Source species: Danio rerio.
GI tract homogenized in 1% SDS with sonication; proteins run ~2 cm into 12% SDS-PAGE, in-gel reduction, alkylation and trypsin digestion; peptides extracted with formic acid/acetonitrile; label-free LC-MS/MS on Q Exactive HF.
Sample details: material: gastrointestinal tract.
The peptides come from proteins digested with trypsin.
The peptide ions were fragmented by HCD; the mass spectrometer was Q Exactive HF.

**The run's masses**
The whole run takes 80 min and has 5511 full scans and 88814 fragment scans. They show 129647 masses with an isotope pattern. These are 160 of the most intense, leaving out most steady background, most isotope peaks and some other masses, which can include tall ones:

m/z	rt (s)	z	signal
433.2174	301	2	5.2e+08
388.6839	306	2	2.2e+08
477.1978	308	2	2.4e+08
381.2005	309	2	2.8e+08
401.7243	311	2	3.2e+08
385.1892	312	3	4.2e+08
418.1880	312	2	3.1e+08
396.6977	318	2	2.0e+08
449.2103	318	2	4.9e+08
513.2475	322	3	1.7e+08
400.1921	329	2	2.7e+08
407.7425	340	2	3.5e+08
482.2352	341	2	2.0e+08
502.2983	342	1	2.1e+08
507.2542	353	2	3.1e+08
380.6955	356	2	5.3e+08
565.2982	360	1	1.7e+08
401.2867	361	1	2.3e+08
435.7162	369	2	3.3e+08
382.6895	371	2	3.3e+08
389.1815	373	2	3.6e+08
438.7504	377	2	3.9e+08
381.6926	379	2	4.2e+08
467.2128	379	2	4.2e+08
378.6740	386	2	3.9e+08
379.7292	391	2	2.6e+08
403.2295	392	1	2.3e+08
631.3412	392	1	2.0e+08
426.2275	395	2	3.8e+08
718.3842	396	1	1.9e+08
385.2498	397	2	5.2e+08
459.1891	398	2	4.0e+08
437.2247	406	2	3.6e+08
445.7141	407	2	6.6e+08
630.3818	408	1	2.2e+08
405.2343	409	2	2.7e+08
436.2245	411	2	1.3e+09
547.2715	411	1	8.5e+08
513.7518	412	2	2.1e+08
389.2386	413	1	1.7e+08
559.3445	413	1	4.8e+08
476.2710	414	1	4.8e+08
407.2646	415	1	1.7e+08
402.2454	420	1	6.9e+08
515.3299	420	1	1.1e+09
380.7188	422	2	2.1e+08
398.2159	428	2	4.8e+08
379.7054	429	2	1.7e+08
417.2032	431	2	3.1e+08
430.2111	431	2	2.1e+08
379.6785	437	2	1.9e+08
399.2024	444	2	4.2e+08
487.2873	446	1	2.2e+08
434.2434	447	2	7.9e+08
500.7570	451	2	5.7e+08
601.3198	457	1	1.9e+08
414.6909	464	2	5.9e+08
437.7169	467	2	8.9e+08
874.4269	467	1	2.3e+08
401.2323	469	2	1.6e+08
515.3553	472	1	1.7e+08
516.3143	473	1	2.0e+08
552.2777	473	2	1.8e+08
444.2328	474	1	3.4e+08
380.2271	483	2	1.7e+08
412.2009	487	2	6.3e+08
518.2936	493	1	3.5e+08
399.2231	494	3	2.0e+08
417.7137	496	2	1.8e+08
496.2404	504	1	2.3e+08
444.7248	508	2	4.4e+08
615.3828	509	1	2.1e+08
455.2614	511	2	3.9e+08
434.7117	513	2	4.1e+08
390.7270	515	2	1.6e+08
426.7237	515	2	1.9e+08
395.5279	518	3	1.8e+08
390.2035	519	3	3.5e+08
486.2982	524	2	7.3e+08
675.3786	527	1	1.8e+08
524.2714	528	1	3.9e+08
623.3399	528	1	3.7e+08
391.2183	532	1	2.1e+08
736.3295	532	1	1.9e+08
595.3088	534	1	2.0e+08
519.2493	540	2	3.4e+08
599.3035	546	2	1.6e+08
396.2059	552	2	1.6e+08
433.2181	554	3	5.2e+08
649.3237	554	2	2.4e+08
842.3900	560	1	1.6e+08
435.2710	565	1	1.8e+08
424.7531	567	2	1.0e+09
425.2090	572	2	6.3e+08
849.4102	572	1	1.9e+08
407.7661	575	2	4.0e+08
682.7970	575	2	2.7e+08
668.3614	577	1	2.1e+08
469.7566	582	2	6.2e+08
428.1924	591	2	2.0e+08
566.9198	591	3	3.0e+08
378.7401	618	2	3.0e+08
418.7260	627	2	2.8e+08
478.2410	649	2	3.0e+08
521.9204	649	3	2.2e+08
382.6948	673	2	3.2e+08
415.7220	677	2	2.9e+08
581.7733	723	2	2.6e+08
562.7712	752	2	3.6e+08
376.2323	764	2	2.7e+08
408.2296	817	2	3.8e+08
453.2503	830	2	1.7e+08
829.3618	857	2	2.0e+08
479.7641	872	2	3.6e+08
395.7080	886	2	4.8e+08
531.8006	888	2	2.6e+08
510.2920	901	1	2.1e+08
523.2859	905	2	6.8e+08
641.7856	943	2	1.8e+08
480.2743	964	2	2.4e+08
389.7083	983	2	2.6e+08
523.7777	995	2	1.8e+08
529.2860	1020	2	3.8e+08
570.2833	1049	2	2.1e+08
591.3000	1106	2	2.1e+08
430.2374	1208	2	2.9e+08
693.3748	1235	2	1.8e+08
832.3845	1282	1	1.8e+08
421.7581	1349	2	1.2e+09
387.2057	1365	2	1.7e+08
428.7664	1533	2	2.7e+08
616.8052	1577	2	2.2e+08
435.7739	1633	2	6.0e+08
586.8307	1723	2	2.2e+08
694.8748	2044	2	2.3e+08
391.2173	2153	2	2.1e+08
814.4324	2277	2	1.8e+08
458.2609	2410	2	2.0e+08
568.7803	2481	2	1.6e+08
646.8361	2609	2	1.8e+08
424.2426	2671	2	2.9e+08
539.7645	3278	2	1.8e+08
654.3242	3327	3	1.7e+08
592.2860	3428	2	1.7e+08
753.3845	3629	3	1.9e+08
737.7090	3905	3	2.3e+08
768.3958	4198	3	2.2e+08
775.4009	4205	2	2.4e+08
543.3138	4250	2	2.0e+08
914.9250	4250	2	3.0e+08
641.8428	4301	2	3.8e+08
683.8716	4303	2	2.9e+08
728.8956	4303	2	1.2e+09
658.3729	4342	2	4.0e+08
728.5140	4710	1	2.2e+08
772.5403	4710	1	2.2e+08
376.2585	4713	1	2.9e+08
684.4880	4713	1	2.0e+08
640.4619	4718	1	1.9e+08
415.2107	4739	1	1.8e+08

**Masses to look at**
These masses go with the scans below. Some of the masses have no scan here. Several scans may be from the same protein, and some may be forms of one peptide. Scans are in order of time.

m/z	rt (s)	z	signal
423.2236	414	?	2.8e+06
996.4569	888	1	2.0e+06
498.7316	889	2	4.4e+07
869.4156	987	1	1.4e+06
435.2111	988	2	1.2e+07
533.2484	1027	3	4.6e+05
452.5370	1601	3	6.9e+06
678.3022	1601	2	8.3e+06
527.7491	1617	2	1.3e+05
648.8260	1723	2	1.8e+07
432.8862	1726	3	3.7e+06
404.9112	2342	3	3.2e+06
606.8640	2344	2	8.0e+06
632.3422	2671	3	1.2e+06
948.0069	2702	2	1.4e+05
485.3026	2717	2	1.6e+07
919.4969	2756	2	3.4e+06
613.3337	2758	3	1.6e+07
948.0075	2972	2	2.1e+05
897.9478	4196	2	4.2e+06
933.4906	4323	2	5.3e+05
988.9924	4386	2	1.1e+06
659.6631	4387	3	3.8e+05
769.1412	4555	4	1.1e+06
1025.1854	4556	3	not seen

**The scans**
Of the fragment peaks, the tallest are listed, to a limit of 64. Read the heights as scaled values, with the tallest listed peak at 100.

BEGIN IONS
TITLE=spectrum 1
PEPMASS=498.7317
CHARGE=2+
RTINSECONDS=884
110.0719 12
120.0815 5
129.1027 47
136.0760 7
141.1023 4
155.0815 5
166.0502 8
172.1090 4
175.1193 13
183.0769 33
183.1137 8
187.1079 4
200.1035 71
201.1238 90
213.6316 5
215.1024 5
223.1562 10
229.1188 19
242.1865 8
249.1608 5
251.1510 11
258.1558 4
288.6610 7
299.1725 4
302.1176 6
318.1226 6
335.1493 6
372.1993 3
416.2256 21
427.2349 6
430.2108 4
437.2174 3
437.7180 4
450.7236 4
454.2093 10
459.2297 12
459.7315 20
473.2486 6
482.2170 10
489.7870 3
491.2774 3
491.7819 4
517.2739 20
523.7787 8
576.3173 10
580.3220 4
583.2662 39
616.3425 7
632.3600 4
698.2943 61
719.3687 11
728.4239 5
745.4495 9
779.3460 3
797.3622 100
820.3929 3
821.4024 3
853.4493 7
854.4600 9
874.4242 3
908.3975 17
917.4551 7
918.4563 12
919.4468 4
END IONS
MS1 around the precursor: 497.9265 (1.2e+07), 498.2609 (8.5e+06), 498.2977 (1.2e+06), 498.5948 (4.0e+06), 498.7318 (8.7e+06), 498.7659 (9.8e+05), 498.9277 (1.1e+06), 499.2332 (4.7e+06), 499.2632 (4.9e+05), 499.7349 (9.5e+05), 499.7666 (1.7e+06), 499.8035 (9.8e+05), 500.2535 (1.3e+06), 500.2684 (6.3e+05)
Assigned peaks:
m/z 797.3622: y6
m/z 200.1035: b2
m/z 698.2943: y5
m/z 583.2662: y4
m/z 183.0769: b2-NH3
m/z 908.3975: y7-NH3
m/z 175.1193: y1
m/z 482.2170: y3
m/z 454.2093: y7-H2O^2
m/z 335.1493: y2
m/z 318.1226: y2-NH3
m/z 215.1024: internal VD
m/z 120.0815: imm. F
m/z 172.1090: a2
m/z 187.1079: internal VD-CO
m/z 299.1725: b3
m/z 779.3460: y6-H2O
Candidate: AQVDTFC[Carbamidomethyl]R (confident)

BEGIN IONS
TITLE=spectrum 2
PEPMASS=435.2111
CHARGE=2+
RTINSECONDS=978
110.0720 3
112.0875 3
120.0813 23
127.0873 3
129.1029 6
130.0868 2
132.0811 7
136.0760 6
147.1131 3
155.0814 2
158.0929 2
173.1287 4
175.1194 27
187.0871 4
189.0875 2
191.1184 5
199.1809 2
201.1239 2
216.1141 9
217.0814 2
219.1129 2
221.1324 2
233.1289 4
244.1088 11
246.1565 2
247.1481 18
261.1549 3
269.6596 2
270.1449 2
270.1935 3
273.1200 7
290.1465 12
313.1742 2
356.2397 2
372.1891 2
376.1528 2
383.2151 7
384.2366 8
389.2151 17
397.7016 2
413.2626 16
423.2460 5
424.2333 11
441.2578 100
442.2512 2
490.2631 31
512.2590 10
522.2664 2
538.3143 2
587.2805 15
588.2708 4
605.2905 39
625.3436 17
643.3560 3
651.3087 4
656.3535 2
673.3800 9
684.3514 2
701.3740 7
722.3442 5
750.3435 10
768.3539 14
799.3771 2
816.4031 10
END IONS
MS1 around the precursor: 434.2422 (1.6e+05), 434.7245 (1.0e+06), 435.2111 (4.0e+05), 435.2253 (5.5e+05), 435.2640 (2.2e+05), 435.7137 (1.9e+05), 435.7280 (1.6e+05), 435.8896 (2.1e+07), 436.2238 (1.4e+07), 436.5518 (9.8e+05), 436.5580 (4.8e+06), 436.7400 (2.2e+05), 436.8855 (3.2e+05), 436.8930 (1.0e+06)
Assigned peaks:
m/z 120.0813: imm. F
m/z 129.1029: y1-H2O
m/z 191.1184: a2
m/z 722.3442: y6
m/z 651.3087: y5
m/z 147.1131: y1
m/z 261.1549: y2
m/z 130.0868: y1-NH3
m/z 219.1129: b2
m/z 522.2664: y4
Candidate: FAENFNK (fairly confident)
Probably co-isolated: RLNGPYDTVDR/3 at m/z 435.89, with y1 175.1194, b2 270.1935, y2 290.1465, b3 384.2366, y3 389.2151, b4 441.2578, y4 490.2631, y5 605.2905, b6 701.3740, y6 768.3539, b7 816.4031

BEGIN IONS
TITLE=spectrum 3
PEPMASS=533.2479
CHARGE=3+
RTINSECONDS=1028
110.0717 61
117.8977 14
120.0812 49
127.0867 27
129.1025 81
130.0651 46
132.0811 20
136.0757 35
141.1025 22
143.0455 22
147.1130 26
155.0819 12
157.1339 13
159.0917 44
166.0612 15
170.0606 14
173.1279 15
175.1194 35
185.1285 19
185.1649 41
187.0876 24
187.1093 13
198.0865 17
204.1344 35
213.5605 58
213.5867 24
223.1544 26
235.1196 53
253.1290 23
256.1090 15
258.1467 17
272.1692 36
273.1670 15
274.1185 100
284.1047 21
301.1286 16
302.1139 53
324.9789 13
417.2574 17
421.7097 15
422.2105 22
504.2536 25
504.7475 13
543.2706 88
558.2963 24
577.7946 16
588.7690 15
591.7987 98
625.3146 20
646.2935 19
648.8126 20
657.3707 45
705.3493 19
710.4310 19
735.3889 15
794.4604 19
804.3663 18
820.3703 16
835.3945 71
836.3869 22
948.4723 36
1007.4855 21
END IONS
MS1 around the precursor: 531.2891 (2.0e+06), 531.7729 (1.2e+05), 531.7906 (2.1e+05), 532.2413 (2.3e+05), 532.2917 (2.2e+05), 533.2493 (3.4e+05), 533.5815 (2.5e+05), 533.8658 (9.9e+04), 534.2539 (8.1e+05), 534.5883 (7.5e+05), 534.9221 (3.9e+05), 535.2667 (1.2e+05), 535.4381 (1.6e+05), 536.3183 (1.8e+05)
Assigned peaks:
m/z 274.1185: a2
m/z 591.7987: y10^2
m/z 543.2706: y9^2
m/z 129.1025: y1-H2O
m/z 835.3945: y7
m/z 110.0717: imm. H
m/z 302.1139: b2
m/z 159.0917: imm. W
m/z 948.4723: y8
m/z 147.1130: y1
m/z 284.1047: b2-H2O
m/z 648.8126: y11^2
m/z 417.2574: y3
Candidate: DWNPHISESDRNK (confident)

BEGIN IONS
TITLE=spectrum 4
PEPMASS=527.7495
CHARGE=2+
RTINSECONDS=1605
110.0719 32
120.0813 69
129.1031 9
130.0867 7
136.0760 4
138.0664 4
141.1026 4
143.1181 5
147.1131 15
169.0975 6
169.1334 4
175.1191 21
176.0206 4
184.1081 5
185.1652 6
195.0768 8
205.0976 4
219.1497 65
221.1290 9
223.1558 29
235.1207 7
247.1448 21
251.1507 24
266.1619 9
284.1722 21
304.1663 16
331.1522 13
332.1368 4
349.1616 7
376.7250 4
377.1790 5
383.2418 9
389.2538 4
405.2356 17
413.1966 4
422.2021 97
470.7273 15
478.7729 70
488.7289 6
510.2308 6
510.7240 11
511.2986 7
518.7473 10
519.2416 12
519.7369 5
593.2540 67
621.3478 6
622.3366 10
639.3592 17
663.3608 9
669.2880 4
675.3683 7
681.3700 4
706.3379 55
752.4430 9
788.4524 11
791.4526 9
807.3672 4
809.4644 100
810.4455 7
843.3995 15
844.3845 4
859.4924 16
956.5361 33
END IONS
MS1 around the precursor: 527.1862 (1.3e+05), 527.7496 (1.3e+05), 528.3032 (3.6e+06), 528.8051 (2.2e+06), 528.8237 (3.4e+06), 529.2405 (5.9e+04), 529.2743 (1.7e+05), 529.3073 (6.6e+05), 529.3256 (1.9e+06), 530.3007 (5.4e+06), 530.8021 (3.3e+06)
Assigned peaks:
m/z 422.2021: y7^2
m/z 593.2540: y5
m/z 706.3379: y6
m/z 110.0719: imm. H
m/z 175.1191: y1
m/z 470.7273: y8^2
m/z 843.3995: y7
m/z 331.1522: b3-H2O
m/z 519.2416: prec-NH3^2
m/z 518.7473: prec-H2O^2
m/z 195.0768: b2-NH3
m/z 349.1616: b3
m/z 377.1790: y3
m/z 184.1081: a2
m/z 332.1368: b3-NH3
m/z 413.1966: y7-H2O^2
Candidate: NPHISESDR (confident)

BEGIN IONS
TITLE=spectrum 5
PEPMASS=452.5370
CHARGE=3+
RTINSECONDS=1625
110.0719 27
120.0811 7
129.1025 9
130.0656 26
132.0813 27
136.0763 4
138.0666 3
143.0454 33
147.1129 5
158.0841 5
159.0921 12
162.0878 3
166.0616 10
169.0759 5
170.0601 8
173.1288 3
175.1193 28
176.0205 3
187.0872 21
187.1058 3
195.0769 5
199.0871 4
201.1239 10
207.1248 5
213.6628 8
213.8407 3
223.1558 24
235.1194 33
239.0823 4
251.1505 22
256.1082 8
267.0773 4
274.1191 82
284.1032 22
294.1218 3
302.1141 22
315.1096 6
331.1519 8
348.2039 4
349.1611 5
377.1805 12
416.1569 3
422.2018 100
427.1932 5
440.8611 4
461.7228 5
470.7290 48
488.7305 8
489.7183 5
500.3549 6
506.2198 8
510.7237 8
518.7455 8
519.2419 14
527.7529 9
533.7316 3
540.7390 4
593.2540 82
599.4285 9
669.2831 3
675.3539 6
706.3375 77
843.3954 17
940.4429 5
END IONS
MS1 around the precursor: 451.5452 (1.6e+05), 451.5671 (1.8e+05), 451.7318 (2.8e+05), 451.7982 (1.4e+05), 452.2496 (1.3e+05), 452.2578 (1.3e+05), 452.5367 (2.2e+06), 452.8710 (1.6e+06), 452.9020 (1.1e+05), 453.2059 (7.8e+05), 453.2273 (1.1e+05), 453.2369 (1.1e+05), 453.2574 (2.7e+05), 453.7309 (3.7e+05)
Against scan 3, the neutral mass is about 242.13 Da lighter. The peaks in common include that scan's b2. Shifted by that mass, divided by the ion's charge: scan 3's y3 to 175.1193 (y1 here), y7 to 593.2540 (y5 here), y8 to 706.3375 (y6 here), y9^2 to 422.2018 (y7^2 here), y10^2 to 470.7290 (y8^2 here).
Assigned peaks:
m/z 422.2018: y7^2
m/z 274.1191: a2
m/z 593.2540: y5
m/z 706.3375: y6
m/z 470.7290: y8^2
m/z 235.1194: internal PH
m/z 175.1193: y1
m/z 110.0719: imm. H
m/z 223.1558: internal HI-CO
m/z 251.1505: internal HI
m/z 302.1141: b2
m/z 284.1032: b2-H2O
m/z 843.3954: y7
m/z 519.2419: y9-NH3^2
m/z 159.0921: imm. W
m/z 377.1805: y3
m/z 201.1239: internal IS
m/z 527.7529: y9^2
m/z 506.2198: y4
m/z 518.7455: y9-H2O^2
m/z 940.4429: y8
m/z 349.1611: internal NPH
m/z 207.1248: internal PH-CO
m/z 461.7228: y8-H2O^2
m/z 348.2039: internal PHI
m/z 173.1288: internal IS-CO
m/z 533.7316: b9^2
m/z 416.1569: b3
Candidate: DWNPHISESDR (confident)

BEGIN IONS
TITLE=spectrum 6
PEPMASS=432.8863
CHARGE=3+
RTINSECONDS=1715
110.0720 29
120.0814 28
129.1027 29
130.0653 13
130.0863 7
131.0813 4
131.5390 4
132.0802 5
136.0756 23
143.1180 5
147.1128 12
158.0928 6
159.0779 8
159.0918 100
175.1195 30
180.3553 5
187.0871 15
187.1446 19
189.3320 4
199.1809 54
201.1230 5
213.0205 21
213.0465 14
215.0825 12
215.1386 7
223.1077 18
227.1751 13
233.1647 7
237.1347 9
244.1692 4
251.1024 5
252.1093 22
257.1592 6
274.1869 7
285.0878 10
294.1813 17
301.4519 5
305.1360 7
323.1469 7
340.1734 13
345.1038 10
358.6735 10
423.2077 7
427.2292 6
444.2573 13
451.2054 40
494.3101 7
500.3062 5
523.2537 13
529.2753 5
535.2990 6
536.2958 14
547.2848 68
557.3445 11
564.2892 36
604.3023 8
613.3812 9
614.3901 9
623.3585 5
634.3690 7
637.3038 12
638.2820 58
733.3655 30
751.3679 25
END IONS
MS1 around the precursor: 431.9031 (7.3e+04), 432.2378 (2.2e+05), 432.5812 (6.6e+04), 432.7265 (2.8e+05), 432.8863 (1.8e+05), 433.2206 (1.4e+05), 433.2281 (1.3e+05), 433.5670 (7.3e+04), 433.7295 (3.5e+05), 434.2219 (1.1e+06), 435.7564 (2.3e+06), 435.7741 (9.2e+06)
Assigned peaks:
m/z 159.0918: imm. W
m/z 547.2848: y5
m/z 451.2054: b4
m/z 564.2892: b5
m/z 175.1195: y1
m/z 733.3655: y6
m/z 110.0720: imm. H
m/z 252.1093: b2
m/z 536.2958: a5
m/z 358.6735: y6-NH3^2
m/z 274.1869: y2
m/z 423.2077: a4
m/z 323.1469: b3
m/z 305.1360: b3-H2O
m/z 158.0928: y1-NH3
m/z 257.1592: y2-NH3
m/z 427.2292: internal NAQI
m/z 529.2753: y5-H2O
Candidate: HNAQIWDSAVR (confident)

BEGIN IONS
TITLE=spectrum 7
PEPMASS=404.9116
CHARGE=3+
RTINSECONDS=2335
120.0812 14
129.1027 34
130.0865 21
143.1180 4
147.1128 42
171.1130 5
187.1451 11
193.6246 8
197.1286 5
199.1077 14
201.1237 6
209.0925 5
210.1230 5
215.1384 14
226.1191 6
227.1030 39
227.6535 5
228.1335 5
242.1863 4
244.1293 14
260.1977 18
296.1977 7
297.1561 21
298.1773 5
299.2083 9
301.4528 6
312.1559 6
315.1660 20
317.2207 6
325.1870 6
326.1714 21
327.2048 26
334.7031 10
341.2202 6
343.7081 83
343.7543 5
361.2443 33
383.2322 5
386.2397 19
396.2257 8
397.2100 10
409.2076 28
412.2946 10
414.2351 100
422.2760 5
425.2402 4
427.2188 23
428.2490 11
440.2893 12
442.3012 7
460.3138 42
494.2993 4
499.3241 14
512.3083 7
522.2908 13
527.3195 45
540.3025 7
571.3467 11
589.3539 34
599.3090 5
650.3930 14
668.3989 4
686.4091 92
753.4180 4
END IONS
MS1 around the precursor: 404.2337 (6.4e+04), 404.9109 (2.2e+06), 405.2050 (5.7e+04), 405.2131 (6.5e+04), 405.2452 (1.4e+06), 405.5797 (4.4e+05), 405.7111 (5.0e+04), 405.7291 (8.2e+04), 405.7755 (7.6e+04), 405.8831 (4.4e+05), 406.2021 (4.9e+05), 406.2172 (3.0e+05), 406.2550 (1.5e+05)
Assigned peaks:
m/z 414.2351: b4
m/z 686.4091: y6
m/z 343.7081: y6^2
m/z 527.3195: b5
m/z 460.3138: y4
m/z 147.1128: y1
m/z 227.1030: b2-NH3
m/z 589.3539: y5
m/z 129.1027: y1-H2O
m/z 361.2443: y3
m/z 427.2188: internal PEVT
m/z 130.0865: y1-NH3
m/z 297.1561: b3-H2O
m/z 326.1714: internal PEV
m/z 315.1660: b3
m/z 386.2397: a4
m/z 260.1977: y2
m/z 215.1384: internal TI
m/z 199.1077: b4-NH3^2
m/z 499.3241: a5
m/z 244.1293: b2
m/z 187.1451: internal TI-CO
m/z 571.3467: y5-H2O
m/z 334.7031: y6-H2O^2
m/z 397.2100: b4-NH3
m/z 412.2946: internal KAVL
m/z 299.2083: internal KAV
m/z 396.2257: b4-H2O
m/z 442.3012: y4-H2O
m/z 540.3025: internal PEVTI
m/z 226.1191: b2-H2O
m/z 201.1237: internal VT
m/z 171.1130: internal AV
m/z 197.1286: internal TI-H2O
m/z 143.1180: internal AV-CO
m/z 668.3989: y6-H2O
m/z 242.1863: y2-H2O
m/z 753.4180: b7
Candidate: DKAVLPEVTIK (confident)

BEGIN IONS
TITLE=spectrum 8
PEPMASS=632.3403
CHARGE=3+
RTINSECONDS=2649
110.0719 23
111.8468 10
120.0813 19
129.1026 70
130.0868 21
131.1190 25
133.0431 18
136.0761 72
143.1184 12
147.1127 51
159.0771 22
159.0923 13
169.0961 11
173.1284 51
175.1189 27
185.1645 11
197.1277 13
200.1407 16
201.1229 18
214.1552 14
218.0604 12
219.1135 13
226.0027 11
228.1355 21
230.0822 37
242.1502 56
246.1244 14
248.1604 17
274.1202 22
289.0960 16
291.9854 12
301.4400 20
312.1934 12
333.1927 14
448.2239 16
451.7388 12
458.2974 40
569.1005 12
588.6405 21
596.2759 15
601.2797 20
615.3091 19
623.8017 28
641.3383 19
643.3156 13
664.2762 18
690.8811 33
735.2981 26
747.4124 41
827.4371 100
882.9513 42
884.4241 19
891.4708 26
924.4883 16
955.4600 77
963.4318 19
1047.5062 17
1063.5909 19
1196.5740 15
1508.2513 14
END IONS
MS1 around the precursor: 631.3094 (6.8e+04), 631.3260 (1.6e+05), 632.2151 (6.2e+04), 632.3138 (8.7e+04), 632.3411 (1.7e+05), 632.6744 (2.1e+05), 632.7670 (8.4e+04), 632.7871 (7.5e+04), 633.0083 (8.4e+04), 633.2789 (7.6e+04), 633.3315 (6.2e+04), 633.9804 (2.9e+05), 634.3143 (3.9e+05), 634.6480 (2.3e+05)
Assigned peaks:
m/z 827.4371: y14^2
m/z 129.1026: y1-H2O
m/z 242.1502: b2
m/z 147.1127: y1
m/z 882.9513: y15-NH3^2
m/z 747.4124: y13^2
m/z 458.2974: y4
m/z 690.8811: y12^2
m/z 891.4708: y15^2
m/z 110.0719: imm. H
m/z 130.0868: y1-NH3
m/z 641.3383: y11^2
m/z 133.0431: imm. C(cam)
m/z 248.1604: y2
m/z 214.1552: a2
m/z 312.1934: internal PLT
Candidate: IQC[Carbamidomethyl]LVEH[Carbamidomethyl]ASLTQPLTK (tentative); alternatively IQC[Carbamidomethyl]LVE[Carbamidomethyl]HASLTQPLTK (doubtful)
Too few site-determining ions to place the modification firmly.

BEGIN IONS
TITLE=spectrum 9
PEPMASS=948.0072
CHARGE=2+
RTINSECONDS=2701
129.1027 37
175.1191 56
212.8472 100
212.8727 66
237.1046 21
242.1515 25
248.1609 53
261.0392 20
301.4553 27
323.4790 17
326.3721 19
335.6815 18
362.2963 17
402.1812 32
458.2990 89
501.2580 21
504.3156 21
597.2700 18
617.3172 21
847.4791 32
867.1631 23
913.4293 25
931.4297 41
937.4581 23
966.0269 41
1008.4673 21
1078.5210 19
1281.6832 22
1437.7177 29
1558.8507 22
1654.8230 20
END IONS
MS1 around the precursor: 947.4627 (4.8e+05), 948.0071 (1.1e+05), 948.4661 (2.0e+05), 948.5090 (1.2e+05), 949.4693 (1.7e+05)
Assigned peaks:
m/z 458.2990: y4
m/z 248.1609: y2
m/z 129.1027: y1-H2O
m/z 402.1812: b3
m/z 1437.7177: b12
m/z 242.1515: b2
m/z 937.4581: b7
m/z 1281.6832: y11
Candidate: IQC[Carbamidomethyl]LVEH[Carbamidomethyl]ASLTQPLTK (doubtful); alternatively IQC[Carbamidomethyl]LVE[Carbamidomethyl]HASLTQPLTK (doubtful)
Too few site-determining ions to place the modification firmly.

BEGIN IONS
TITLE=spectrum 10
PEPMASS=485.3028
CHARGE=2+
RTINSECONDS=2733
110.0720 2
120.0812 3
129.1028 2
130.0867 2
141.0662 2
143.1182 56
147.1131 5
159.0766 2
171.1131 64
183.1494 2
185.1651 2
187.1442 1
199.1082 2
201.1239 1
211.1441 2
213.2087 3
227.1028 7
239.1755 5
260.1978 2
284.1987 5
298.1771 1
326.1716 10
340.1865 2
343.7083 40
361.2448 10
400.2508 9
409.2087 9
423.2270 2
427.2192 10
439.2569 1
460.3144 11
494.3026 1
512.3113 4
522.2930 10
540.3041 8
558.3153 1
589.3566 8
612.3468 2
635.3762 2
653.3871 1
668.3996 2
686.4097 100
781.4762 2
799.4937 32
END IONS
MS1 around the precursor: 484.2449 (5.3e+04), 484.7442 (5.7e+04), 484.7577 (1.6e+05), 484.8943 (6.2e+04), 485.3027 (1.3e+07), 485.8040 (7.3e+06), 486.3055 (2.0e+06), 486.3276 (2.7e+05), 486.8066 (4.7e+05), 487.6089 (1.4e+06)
Compared with scan 7, the neutral mass is about 243.12 Da lighter. The peaks in common include that scan's y1, y2, y3, y4, y5, y6 and y6^2. Shifted by that mass: that scan's b4 to 171.1131 (b2 here), b5 to 284.1987 (b3 here).
Assigned peaks:
m/z 686.4097: y6
m/z 171.1131: b2
m/z 143.1182: a2
m/z 343.7083: y6^2
m/z 799.4937: y7
m/z 460.3144: y4
m/z 427.2192: internal PEVT
m/z 326.1716: internal PEV
m/z 361.2448: y3
m/z 400.2508: y7^2
m/z 589.3566: y5
m/z 540.3041: internal PEVTI
m/z 227.1028: internal PE
m/z 147.1131: y1
m/z 284.1987: b3
m/z 668.3996: y6-H2O
m/z 260.1978: y2
m/z 129.1028: y1-H2O
m/z 130.0867: y1-NH3
m/z 211.1441: internal LP
m/z 340.1865: internal LPE
m/z 183.1494: internal LP-CO
m/z 199.1082: internal PE-CO
m/z 781.4762: y7-H2O
m/z 201.1239: internal VT
m/z 439.2569: internal VLPE
Candidate: AVLPEVTIK (confident)

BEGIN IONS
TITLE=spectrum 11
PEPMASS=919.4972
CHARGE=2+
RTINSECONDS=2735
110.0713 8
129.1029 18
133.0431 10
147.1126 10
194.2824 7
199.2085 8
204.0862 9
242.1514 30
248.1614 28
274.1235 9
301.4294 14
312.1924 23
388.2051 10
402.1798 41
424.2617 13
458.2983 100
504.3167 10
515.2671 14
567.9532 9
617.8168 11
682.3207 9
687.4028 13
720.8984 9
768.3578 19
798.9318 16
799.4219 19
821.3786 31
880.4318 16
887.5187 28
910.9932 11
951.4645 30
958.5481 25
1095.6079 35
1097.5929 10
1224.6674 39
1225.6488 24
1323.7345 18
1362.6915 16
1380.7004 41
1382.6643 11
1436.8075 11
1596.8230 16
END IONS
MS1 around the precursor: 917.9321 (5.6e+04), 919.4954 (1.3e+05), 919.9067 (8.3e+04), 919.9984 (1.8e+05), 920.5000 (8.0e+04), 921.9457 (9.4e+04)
Assigned peaks:
m/z 458.2983: y4
m/z 1380.7004: b12
m/z 402.1798: b3
m/z 1224.6674: y11
m/z 1095.6079: y10
m/z 242.1514: b2
m/z 951.4645: b8
m/z 887.5187: y8
m/z 248.1614: y2
m/z 958.5481: y9
m/z 312.1924: internal PLT
m/z 1323.7345: y12
m/z 129.1029: y1-H2O
m/z 1362.6915: b12-H2O
m/z 1596.8230: y14
m/z 798.9318: y14^2
m/z 880.4318: b7
m/z 515.2671: b4
m/z 687.4028: y6
m/z 617.8168: b11-H2O^2
m/z 910.9932: prec-NH3^2
m/z 1436.8075: y13
m/z 147.1126: y1
m/z 133.0431: imm. C(cam)
m/z 274.1235: internal C[Carbamidomethyl]L
m/z 110.0713: imm. H
Candidate: IQC[Carbamidomethyl]LVEHASLTQPLTK (confident)

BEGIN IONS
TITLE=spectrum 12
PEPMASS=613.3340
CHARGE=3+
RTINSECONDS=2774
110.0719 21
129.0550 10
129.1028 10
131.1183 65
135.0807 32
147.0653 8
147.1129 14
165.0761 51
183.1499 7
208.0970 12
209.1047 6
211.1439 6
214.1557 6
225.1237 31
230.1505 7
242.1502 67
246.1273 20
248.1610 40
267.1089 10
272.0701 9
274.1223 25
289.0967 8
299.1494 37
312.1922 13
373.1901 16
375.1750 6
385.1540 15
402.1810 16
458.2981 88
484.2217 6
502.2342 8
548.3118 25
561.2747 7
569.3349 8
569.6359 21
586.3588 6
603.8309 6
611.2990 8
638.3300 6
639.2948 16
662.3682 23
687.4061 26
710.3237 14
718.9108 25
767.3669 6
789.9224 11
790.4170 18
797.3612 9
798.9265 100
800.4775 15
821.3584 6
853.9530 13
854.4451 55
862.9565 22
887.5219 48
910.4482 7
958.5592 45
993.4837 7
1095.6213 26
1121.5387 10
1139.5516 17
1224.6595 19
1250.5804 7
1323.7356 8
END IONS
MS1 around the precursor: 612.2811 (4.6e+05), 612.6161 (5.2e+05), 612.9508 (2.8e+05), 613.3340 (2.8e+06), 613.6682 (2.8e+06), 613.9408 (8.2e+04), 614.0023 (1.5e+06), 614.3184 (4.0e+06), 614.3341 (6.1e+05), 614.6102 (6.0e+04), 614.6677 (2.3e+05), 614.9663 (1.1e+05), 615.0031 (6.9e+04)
The same neutral mass as scan 11, at another charge. The peaks in common include that scan's y4, y6, y8, y9, y10, y11, y12 and y14^2.
Assigned peaks:
m/z 798.9265: y14^2
m/z 458.2981: y4
m/z 242.1502: b2
m/z 854.4451: y15-NH3^2
m/z 887.5219: y8
m/z 958.5592: y9
m/z 248.1610: y2
m/z 225.1237: b2-NH3
m/z 1095.6213: y10
m/z 687.4061: y6
m/z 718.9108: y13^2
m/z 274.1223: internal C[Carbamidomethyl]L
m/z 548.3118: y10^2
m/z 662.3682: y12^2
m/z 862.9565: y15^2
m/z 110.0719: imm. H
m/z 246.1273: internal C[Carbamidomethyl]L-CO
m/z 1224.6595: y11
m/z 790.4170: y14-NH3^2
m/z 402.1810: b3
m/z 373.1901: internal C[Carbamidomethyl]LV
m/z 385.1540: b3-NH3
m/z 147.1129: y1
m/z 312.1922: internal PLT
m/z 853.9530: y15-H2O^2
m/z 789.9224: y14-H2O^2
m/z 129.1028: y1-H2O
m/z 267.1089: internal EH
m/z 502.2342: internal C[Carbamidomethyl]LVE
m/z 569.3349: y5-NH3
m/z 1323.7356: y12
m/z 289.0967: internal QC[Carbamidomethyl]
m/z 230.1505: y2-H2O
m/z 183.1499: internal PL-CO
m/z 586.3588: y5
m/z 214.1557: a2
m/z 211.1439: internal PL
m/z 209.1047: internal HA
m/z 603.8309: y11-H2O^2
Candidate: IQC[Carbamidomethyl]LVEHASLTQPLTK (confident)

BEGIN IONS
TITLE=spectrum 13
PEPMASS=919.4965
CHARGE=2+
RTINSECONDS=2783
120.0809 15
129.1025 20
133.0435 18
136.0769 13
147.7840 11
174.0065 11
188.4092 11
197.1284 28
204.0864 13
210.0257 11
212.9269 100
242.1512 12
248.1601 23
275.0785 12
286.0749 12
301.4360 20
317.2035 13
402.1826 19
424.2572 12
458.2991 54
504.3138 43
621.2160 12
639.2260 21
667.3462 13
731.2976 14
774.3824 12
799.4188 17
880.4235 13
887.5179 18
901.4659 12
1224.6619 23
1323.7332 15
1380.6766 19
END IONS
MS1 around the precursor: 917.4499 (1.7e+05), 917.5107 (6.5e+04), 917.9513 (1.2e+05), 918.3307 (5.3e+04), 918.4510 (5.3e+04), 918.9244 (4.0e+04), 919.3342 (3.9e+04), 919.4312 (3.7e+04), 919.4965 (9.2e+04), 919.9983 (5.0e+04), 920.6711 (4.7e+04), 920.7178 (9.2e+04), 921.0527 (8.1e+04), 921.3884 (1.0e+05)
Same precursor as scan 11. The peaks in common include scan 11's b2, b3, y2, y4, y8, y11 and y12.
Assigned peaks:
m/z 458.2991: y4
m/z 248.1601: y2
m/z 1224.6619: y11
m/z 129.1025: y1-H2O
m/z 402.1826: b3
m/z 887.5179: y8
m/z 133.0435: imm. C(cam)
m/z 1323.7332: y12
m/z 242.1512: b2
Candidate: IQC[Carbamidomethyl]LVEHASLTQPLTK (confident)

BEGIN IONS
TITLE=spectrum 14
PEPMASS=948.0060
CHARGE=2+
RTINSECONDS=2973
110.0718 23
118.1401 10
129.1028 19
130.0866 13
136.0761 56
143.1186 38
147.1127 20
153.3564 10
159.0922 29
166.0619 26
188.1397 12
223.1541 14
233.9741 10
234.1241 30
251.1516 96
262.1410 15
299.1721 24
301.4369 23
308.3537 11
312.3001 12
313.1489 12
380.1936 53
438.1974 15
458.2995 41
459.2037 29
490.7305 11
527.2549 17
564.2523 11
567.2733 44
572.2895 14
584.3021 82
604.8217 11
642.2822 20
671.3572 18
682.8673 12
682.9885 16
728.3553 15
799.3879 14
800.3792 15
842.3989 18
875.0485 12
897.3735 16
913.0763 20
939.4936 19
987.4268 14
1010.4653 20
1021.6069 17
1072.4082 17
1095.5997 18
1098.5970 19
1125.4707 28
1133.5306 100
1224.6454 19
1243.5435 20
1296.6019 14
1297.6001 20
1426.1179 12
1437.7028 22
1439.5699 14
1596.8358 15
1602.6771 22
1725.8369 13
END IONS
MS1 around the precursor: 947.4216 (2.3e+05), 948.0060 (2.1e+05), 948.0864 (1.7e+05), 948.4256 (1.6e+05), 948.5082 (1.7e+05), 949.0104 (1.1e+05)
Assigned peaks:
m/z 458.2995: y4
m/z 143.1186: a1
m/z 459.2037: b3
m/z 299.1721: b2
m/z 110.0718: imm. H
m/z 1437.7028: b12
m/z 147.1127: y1
m/z 939.4936: prec-NH3^2
m/z 1224.6454: y11
m/z 129.1028: y1-H2O
m/z 1095.5997: y10
m/z 671.3572: b5
m/z 1596.8358: y14
m/z 572.2895: b4
m/z 130.0866: y1-NH3
Candidate: [Carbamidomethyl]-IQC[Carbamidomethyl]LVEHASLTQPLTK (tentative)

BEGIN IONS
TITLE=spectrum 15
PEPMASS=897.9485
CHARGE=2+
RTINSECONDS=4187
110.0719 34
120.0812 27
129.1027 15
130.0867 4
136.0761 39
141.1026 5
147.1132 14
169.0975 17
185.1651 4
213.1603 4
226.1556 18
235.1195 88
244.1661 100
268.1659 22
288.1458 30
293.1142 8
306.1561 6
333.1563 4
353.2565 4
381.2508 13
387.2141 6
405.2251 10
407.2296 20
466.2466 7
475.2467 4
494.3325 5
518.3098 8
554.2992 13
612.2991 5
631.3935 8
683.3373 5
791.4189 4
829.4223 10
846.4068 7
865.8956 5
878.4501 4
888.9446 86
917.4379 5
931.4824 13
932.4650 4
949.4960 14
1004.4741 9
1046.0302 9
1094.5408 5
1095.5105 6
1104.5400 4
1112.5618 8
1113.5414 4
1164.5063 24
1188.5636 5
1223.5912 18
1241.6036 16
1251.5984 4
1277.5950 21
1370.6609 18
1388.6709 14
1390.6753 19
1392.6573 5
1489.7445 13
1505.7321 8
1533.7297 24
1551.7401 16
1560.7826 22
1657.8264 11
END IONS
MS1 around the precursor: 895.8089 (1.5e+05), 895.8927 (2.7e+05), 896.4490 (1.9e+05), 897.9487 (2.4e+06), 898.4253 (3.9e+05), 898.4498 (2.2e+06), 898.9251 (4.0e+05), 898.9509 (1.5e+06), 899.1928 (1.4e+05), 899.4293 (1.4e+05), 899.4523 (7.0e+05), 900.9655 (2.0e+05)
Assigned peaks:
m/z 244.1661: y2
m/z 235.1195: b2
m/z 888.9446: prec-H2O^2
m/z 136.0761: imm. Y
m/z 110.0719: imm. H
m/z 288.1458: b3-H2O
m/z 120.0812: imm. F
m/z 1164.5063: y9
m/z 1533.7297: b13-H2O
m/z 268.1659: internal PAV
m/z 1560.7826: y13
m/z 1277.5950: y10
m/z 407.2296: y3
m/z 1390.6753: y11
m/z 1370.6609: b12-H2O
m/z 1223.5912: b11-H2O
m/z 226.1556: y2-H2O
m/z 169.0975: internal PA
m/z 1551.7401: b13
m/z 1241.6036: b11
m/z 129.1027: y1-H2O
m/z 1388.6709: b12
m/z 147.1132: y1
m/z 949.4960: b9
m/z 381.2508: internal PAVL
m/z 931.4824: b9-H2O
m/z 1489.7445: y12
m/z 554.2992: y4
m/z 1657.8264: y14
m/z 405.2251: b4
m/z 829.4223: y14^2
m/z 1004.4741: y8
m/z 293.1142: internal YE
m/z 1112.5618: b10
m/z 518.3098: b5
m/z 631.3935: b6
m/z 466.2466: b9-H2O^2
m/z 846.4068: y6
m/z 306.1561: b3
m/z 387.2141: b4-H2O
m/z 1094.5408: b10-H2O
m/z 141.1026: internal PA-CO
m/z 683.3373: y5
m/z 494.3325: internal PAVLL
m/z 917.4379: y7
m/z 612.2991: b11-H2O^2
m/z 130.0867: y1-NH3
m/z 475.2467: b9^2
m/z 878.4501: b8
m/z 213.1603: internal VL
m/z 185.1651: internal VL-CO
m/z 791.4189: b7
Candidate: HPAVLLC[Carbamidomethyl]SAYEFYPK (confident)

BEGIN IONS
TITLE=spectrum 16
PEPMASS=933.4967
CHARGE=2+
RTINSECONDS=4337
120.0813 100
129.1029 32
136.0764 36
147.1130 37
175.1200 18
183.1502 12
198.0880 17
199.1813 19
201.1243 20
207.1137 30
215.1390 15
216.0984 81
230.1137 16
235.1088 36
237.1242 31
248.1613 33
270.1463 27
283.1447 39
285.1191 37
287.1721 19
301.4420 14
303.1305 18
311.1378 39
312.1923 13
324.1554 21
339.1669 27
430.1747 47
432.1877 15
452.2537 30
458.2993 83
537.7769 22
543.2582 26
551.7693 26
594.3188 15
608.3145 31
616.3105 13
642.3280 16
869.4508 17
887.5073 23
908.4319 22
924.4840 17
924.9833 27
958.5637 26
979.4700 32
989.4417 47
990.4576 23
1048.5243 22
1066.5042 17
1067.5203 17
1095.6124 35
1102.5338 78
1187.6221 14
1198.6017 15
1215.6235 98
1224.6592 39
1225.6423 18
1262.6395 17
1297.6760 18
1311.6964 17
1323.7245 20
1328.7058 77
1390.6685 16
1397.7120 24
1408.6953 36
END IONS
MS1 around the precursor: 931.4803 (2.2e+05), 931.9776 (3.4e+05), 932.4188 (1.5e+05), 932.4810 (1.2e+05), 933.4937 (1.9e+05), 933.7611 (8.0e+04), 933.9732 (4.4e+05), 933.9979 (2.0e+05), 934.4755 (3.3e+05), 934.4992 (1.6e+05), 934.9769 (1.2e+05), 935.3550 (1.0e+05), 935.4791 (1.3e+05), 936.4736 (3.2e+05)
Relative to scan 12, the neutral mass is about 28.00 Da heavier. Shared peaks include that scan's y1, y2, y4, y8, y9, y10, y11 and y12. Shifted by that mass: that scan's b2 to 270.1463, b3 to 430.1747.
Assigned peaks:
m/z 458.2993: y4
m/z 430.1747: b3
m/z 1224.6592: y11
m/z 147.1130: y1
m/z 1408.6953: b12
m/z 1095.6124: y10
m/z 248.1613: y2
m/z 979.4700: b8
m/z 129.1029: y1-H2O
m/z 924.9833: prec-NH3^2
m/z 270.1463: b2
m/z 543.2582: b4
m/z 958.5637: y9
m/z 887.5073: y8
m/z 908.4319: b7
m/z 1323.7245: y12
m/z 1262.6395: b11-H2O
m/z 1066.5042: b9
m/z 924.4840: prec-H2O^2
m/z 1390.6685: b12-H2O
m/z 642.3280: b5
m/z 312.1923: internal PLT
Candidate: [Formyl]-IQC[Carbamidomethyl]LVEHASLTQPLTK (leaning)

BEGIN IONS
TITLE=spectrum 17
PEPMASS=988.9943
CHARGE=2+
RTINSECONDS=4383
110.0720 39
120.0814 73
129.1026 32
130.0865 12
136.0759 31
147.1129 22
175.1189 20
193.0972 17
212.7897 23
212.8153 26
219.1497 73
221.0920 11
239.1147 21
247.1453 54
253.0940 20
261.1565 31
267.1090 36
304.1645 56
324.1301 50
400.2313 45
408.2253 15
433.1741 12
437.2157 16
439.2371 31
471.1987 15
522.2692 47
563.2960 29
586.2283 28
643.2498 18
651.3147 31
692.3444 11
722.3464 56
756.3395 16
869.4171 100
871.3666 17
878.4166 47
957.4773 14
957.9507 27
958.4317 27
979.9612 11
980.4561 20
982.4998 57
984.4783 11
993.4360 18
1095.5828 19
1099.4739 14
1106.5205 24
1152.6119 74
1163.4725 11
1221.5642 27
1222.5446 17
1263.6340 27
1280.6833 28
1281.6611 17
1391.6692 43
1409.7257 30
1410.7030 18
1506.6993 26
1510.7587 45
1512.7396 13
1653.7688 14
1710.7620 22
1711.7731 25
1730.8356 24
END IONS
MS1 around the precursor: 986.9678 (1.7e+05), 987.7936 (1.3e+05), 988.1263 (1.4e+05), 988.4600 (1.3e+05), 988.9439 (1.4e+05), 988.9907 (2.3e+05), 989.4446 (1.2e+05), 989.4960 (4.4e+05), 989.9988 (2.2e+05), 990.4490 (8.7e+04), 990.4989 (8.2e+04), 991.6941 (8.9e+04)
Compared with scan 2, this peptide measures about 1107.57 Da heavier. Recurring here: scan 2's y1, y2, y4, y5 and y6.
Assigned peaks:
m/z 869.4171: y7
m/z 1152.6119: y10
m/z 219.1497: a2
m/z 120.0814: imm. F
m/z 982.4998: y8
m/z 722.3464: y6
m/z 304.1645: b3
m/z 247.1453: b2
m/z 522.2692: y4
m/z 1510.7587: y13
m/z 129.1026: y1-H2O
m/z 261.1565: y2
m/z 136.0759: imm. Y
m/z 651.3147: y5
m/z 1409.7257: y12
m/z 1280.6833: y11
m/z 1263.6340: y11-NH3
m/z 1730.8356: y15
m/z 147.1129: y1
m/z 1095.5828: y9
m/z 193.0972: internal GY-CO
m/z 408.2253: y3
m/z 130.0865: y1-NH3
m/z 221.0920: internal GY
Candidate: FVGYTEQGLIFAENFNK (confident)

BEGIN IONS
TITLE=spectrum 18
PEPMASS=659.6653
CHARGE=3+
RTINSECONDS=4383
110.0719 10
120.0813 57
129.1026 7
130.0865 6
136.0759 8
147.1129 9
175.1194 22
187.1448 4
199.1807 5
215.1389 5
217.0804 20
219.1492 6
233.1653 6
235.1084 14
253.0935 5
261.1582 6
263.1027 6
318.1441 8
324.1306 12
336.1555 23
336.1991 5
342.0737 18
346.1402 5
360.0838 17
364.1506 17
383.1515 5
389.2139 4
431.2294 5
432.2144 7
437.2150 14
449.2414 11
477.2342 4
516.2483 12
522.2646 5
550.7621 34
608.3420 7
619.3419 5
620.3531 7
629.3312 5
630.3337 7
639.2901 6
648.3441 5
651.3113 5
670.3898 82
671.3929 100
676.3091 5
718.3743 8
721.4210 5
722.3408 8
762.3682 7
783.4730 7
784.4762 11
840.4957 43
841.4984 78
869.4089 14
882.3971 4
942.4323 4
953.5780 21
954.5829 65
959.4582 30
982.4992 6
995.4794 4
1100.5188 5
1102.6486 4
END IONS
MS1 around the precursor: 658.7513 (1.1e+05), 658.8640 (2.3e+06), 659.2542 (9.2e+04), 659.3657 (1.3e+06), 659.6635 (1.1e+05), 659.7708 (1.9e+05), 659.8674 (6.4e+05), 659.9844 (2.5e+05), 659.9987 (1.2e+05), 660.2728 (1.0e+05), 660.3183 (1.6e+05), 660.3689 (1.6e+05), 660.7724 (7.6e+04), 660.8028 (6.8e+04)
Same neutral mass as scan 17, in a different charge state and at about the same time. Recurring here: scan 17's y1, y2, y4, y5, y6, y7 and y8.
Assigned peaks:
m/z 120.0813: imm. F
m/z 869.4089: y7
m/z 147.1129: y1
m/z 136.0759: imm. Y
m/z 722.3408: y6
m/z 129.1026: y1-H2O
m/z 982.4992: y8
m/z 130.0865: y1-NH3
m/z 219.1492: a2
m/z 261.1582: y2
m/z 522.2646: y4
m/z 651.3113: y5
m/z 882.3971: b8
m/z 995.4794: b9
Candidate: FVGYTEQGLIFAENFNK (fairly confident)
Probably co-isolated: TNFLGLPALVDR/2 at m/z 658.37, with y1 175.1194, y3 389.2139, y6 670.3898, y7 783.4730, y8 840.4957, y9 953.5780

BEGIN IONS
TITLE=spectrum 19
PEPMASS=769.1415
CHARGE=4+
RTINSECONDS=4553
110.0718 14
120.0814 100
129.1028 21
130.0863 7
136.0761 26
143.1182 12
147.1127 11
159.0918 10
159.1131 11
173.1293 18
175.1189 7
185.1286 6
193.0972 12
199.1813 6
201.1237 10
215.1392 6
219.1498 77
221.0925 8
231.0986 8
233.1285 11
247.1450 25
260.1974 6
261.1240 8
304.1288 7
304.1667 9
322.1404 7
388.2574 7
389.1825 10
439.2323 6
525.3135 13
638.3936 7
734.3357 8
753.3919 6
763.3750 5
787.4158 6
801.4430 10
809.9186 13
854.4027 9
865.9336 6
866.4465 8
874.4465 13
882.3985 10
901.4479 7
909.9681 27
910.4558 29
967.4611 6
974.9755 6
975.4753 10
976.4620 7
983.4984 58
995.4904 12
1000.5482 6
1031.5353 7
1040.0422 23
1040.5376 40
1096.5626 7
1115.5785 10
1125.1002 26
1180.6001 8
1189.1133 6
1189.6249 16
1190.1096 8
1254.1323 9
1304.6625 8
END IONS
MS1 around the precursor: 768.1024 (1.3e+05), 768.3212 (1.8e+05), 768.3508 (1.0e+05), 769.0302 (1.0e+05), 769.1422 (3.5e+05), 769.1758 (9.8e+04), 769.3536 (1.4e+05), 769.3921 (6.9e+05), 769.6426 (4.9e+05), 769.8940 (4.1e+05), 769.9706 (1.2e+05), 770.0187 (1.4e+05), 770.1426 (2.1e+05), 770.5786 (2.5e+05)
Compared with scan 18, the neutral mass is about 1096.56 Da heavier. Shared peaks include scan 18's b8, b9 and y1.
Assigned peaks:
m/z 120.0814: imm. F
m/z 219.1498: a2
m/z 983.4984: y16^2
m/z 1040.5376: y17^2+i
m/z 909.9681: y15^2
m/z 136.0761: imm. Y
m/z 1125.1002: y19^2
m/z 247.1450: b2
m/z 1040.0422: y17^2
m/z 129.1028: y1-H2O
m/z 1189.6249: y20^2+i
m/z 110.0718: imm. H
m/z 874.4465: y14^2
m/z 525.3135: y4
m/z 809.9186: y13^2
m/z 995.4904: b9
m/z 193.0972: internal GY-CO
m/z 147.1127: y1
m/z 882.3985: b8
m/z 975.4753: y16-NH3^2+i
m/z 1115.5785: y9
m/z 304.1667: b3
m/z 854.4027: a8
m/z 1180.6001: y20-NH3^2
m/z 221.0925: internal GY
m/z 231.0986: internal TE
m/z 1096.5626: y18^2
m/z 388.2574: y3
m/z 322.1404: internal GYT
m/z 638.3936: y5
m/z 901.4479: y15-NH3^2
m/z 304.1288: internal GYT-H2O
m/z 1031.5353: y17-NH3^2
m/z 130.0863: y1-NH3
m/z 974.9755: y16-NH3^2
m/z 260.1974: y2
m/z 1189.1133: y20^2
m/z 865.9336: y14-NH3^2
m/z 1000.5482: y8
Candidate: FVGYTEQGLIFAENFNKDQAYLHQLK (confident)

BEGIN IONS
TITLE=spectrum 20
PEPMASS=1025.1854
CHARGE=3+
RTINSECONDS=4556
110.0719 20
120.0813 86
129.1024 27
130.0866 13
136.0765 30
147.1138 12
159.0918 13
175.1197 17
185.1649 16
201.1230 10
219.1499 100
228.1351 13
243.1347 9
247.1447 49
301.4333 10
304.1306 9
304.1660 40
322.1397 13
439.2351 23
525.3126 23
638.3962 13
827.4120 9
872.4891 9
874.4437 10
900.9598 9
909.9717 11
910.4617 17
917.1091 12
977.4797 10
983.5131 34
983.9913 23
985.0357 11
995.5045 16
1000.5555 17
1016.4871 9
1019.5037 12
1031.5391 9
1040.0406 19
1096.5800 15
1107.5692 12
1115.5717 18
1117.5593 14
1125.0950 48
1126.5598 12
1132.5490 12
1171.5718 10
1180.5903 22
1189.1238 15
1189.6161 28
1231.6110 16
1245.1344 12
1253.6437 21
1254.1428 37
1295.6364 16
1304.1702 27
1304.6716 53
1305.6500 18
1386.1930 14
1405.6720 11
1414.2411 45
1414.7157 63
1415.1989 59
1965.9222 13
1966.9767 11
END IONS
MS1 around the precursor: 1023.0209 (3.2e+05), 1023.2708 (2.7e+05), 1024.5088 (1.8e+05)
The same neutral mass as scan 19, in a different charge state and at about the same time. Recurring here: that scan's y9, y14^2, y15^2, y16^2, y17^2, y18^2, y19^2 and y20^2.
Assigned peaks:
m/z 219.1499: a2
m/z 120.0813: imm. F
m/z 1304.6716: y22^2+i
m/z 247.1447: b2
m/z 1125.0950: y19^2
m/z 304.1660: b3
m/z 1254.1428: y21^2+i
m/z 983.5131: y16^2
m/z 136.0765: imm. Y
m/z 1189.6161: y20^2+i
m/z 129.1024: y1-H2O
m/z 1304.1702: y22^2
m/z 525.3126: y4
m/z 1180.5903: y20-NH3^2
m/z 1253.6437: y21^2
m/z 110.0719: imm. H
m/z 1040.0406: y17^2
m/z 1115.5717: y9
m/z 1000.5555: y8
m/z 1295.6364: y22-NH3^2
m/z 1189.1238: y20^2
m/z 1096.5800: y18^2
m/z 130.0866: y1-NH3
m/z 322.1397: internal GYT
m/z 638.3962: y5
m/z 147.1138: y1
m/z 1245.1344: y21-NH3^2
m/z 1019.5037: prec-NH3^3
m/z 1405.6720: y24-NH3^2
m/z 909.9717: y15^2
m/z 874.4437: y14^2
m/z 977.4797: b9-H2O
m/z 1031.5391: y17-NH3^2
m/z 304.1306: internal GYT-H2O
m/z 900.9598: y15-H2O^2
m/z 872.4891: y7
Candidate: FVGYTEQGLIFAENFNKDQAYLHQLK (confident)

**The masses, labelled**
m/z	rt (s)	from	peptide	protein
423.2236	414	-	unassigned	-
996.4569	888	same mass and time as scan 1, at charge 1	AQVDTFC[Carbamidomethyl]R	mhc2dab
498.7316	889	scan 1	AQVDTFC[Carbamidomethyl]R	mhc2dab
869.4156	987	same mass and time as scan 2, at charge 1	FAENFNK	mhc2dab
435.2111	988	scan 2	FAENFNK	mhc2dab
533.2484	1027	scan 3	DWNPHISESDRNK	mhc2dab
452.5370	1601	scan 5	DWNPHISESDR	mhc2dab
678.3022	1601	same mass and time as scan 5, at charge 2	DWNPHISESDR	mhc2dab
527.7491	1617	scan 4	NPHISESDR	mhc2dab
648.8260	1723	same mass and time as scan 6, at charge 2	HNAQIWDSAVR	mhc2dab
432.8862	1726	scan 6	HNAQIWDSAVR	mhc2dab
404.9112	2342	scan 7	DKAVLPEVTIK	mhc2dab
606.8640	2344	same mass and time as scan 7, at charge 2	DKAVLPEVTIK	mhc2dab
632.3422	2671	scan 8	IQC[Carbamidomethyl]LVEH[Carbamidomethyl]ASLTQPLTK (uncertain)	mhc2dab, if the peptide is right
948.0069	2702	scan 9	IQC[Carbamidomethyl]LVEH[Carbamidomethyl]ASLTQPLTK (only a guess)	mhc2dab, if the peptide is right
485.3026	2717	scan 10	AVLPEVTIK	mhc2dab
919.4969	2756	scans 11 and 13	IQC[Carbamidomethyl]LVEHASLTQPLTK	mhc2dab
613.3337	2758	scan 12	IQC[Carbamidomethyl]LVEHASLTQPLTK	mhc2dab
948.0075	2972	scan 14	[Carbamidomethyl]-IQC[Carbamidomethyl]LVEHASLTQPLTK (only a guess)	mhc2dab, if the peptide is right
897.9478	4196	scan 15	HPAVLLC[Carbamidomethyl]SAYEFYPK	mhc2dab
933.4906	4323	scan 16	[Formyl]-IQC[Carbamidomethyl]LVEHASLTQPLTK (uncertain)	mhc2dab, if the peptide is right
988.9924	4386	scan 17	FVGYTEQGLIFAENFNK	mhc2dab
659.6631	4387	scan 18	FVGYTEQGLIFAENFNK	mhc2dab
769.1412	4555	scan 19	FVGYTEQGLIFAENFNKDQAYLHQLK	mhc2dab
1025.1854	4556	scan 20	FVGYTEQGLIFAENFNKDQAYLHQLK	mhc2dab

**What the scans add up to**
- Scans 1, 2, 3, 4, 5, 6, 7, 10, 11, 12, 13, 15, 17, 18, 19 and 20: 12 peptides of Major histocompatibility complex class II DAB gene (mhc2dab, Q1MTC8). These scans cover residues 64-119, 128-142 and 188-216 of its 250 residues. Scans 8, 9, 14 and 16 may belong here too.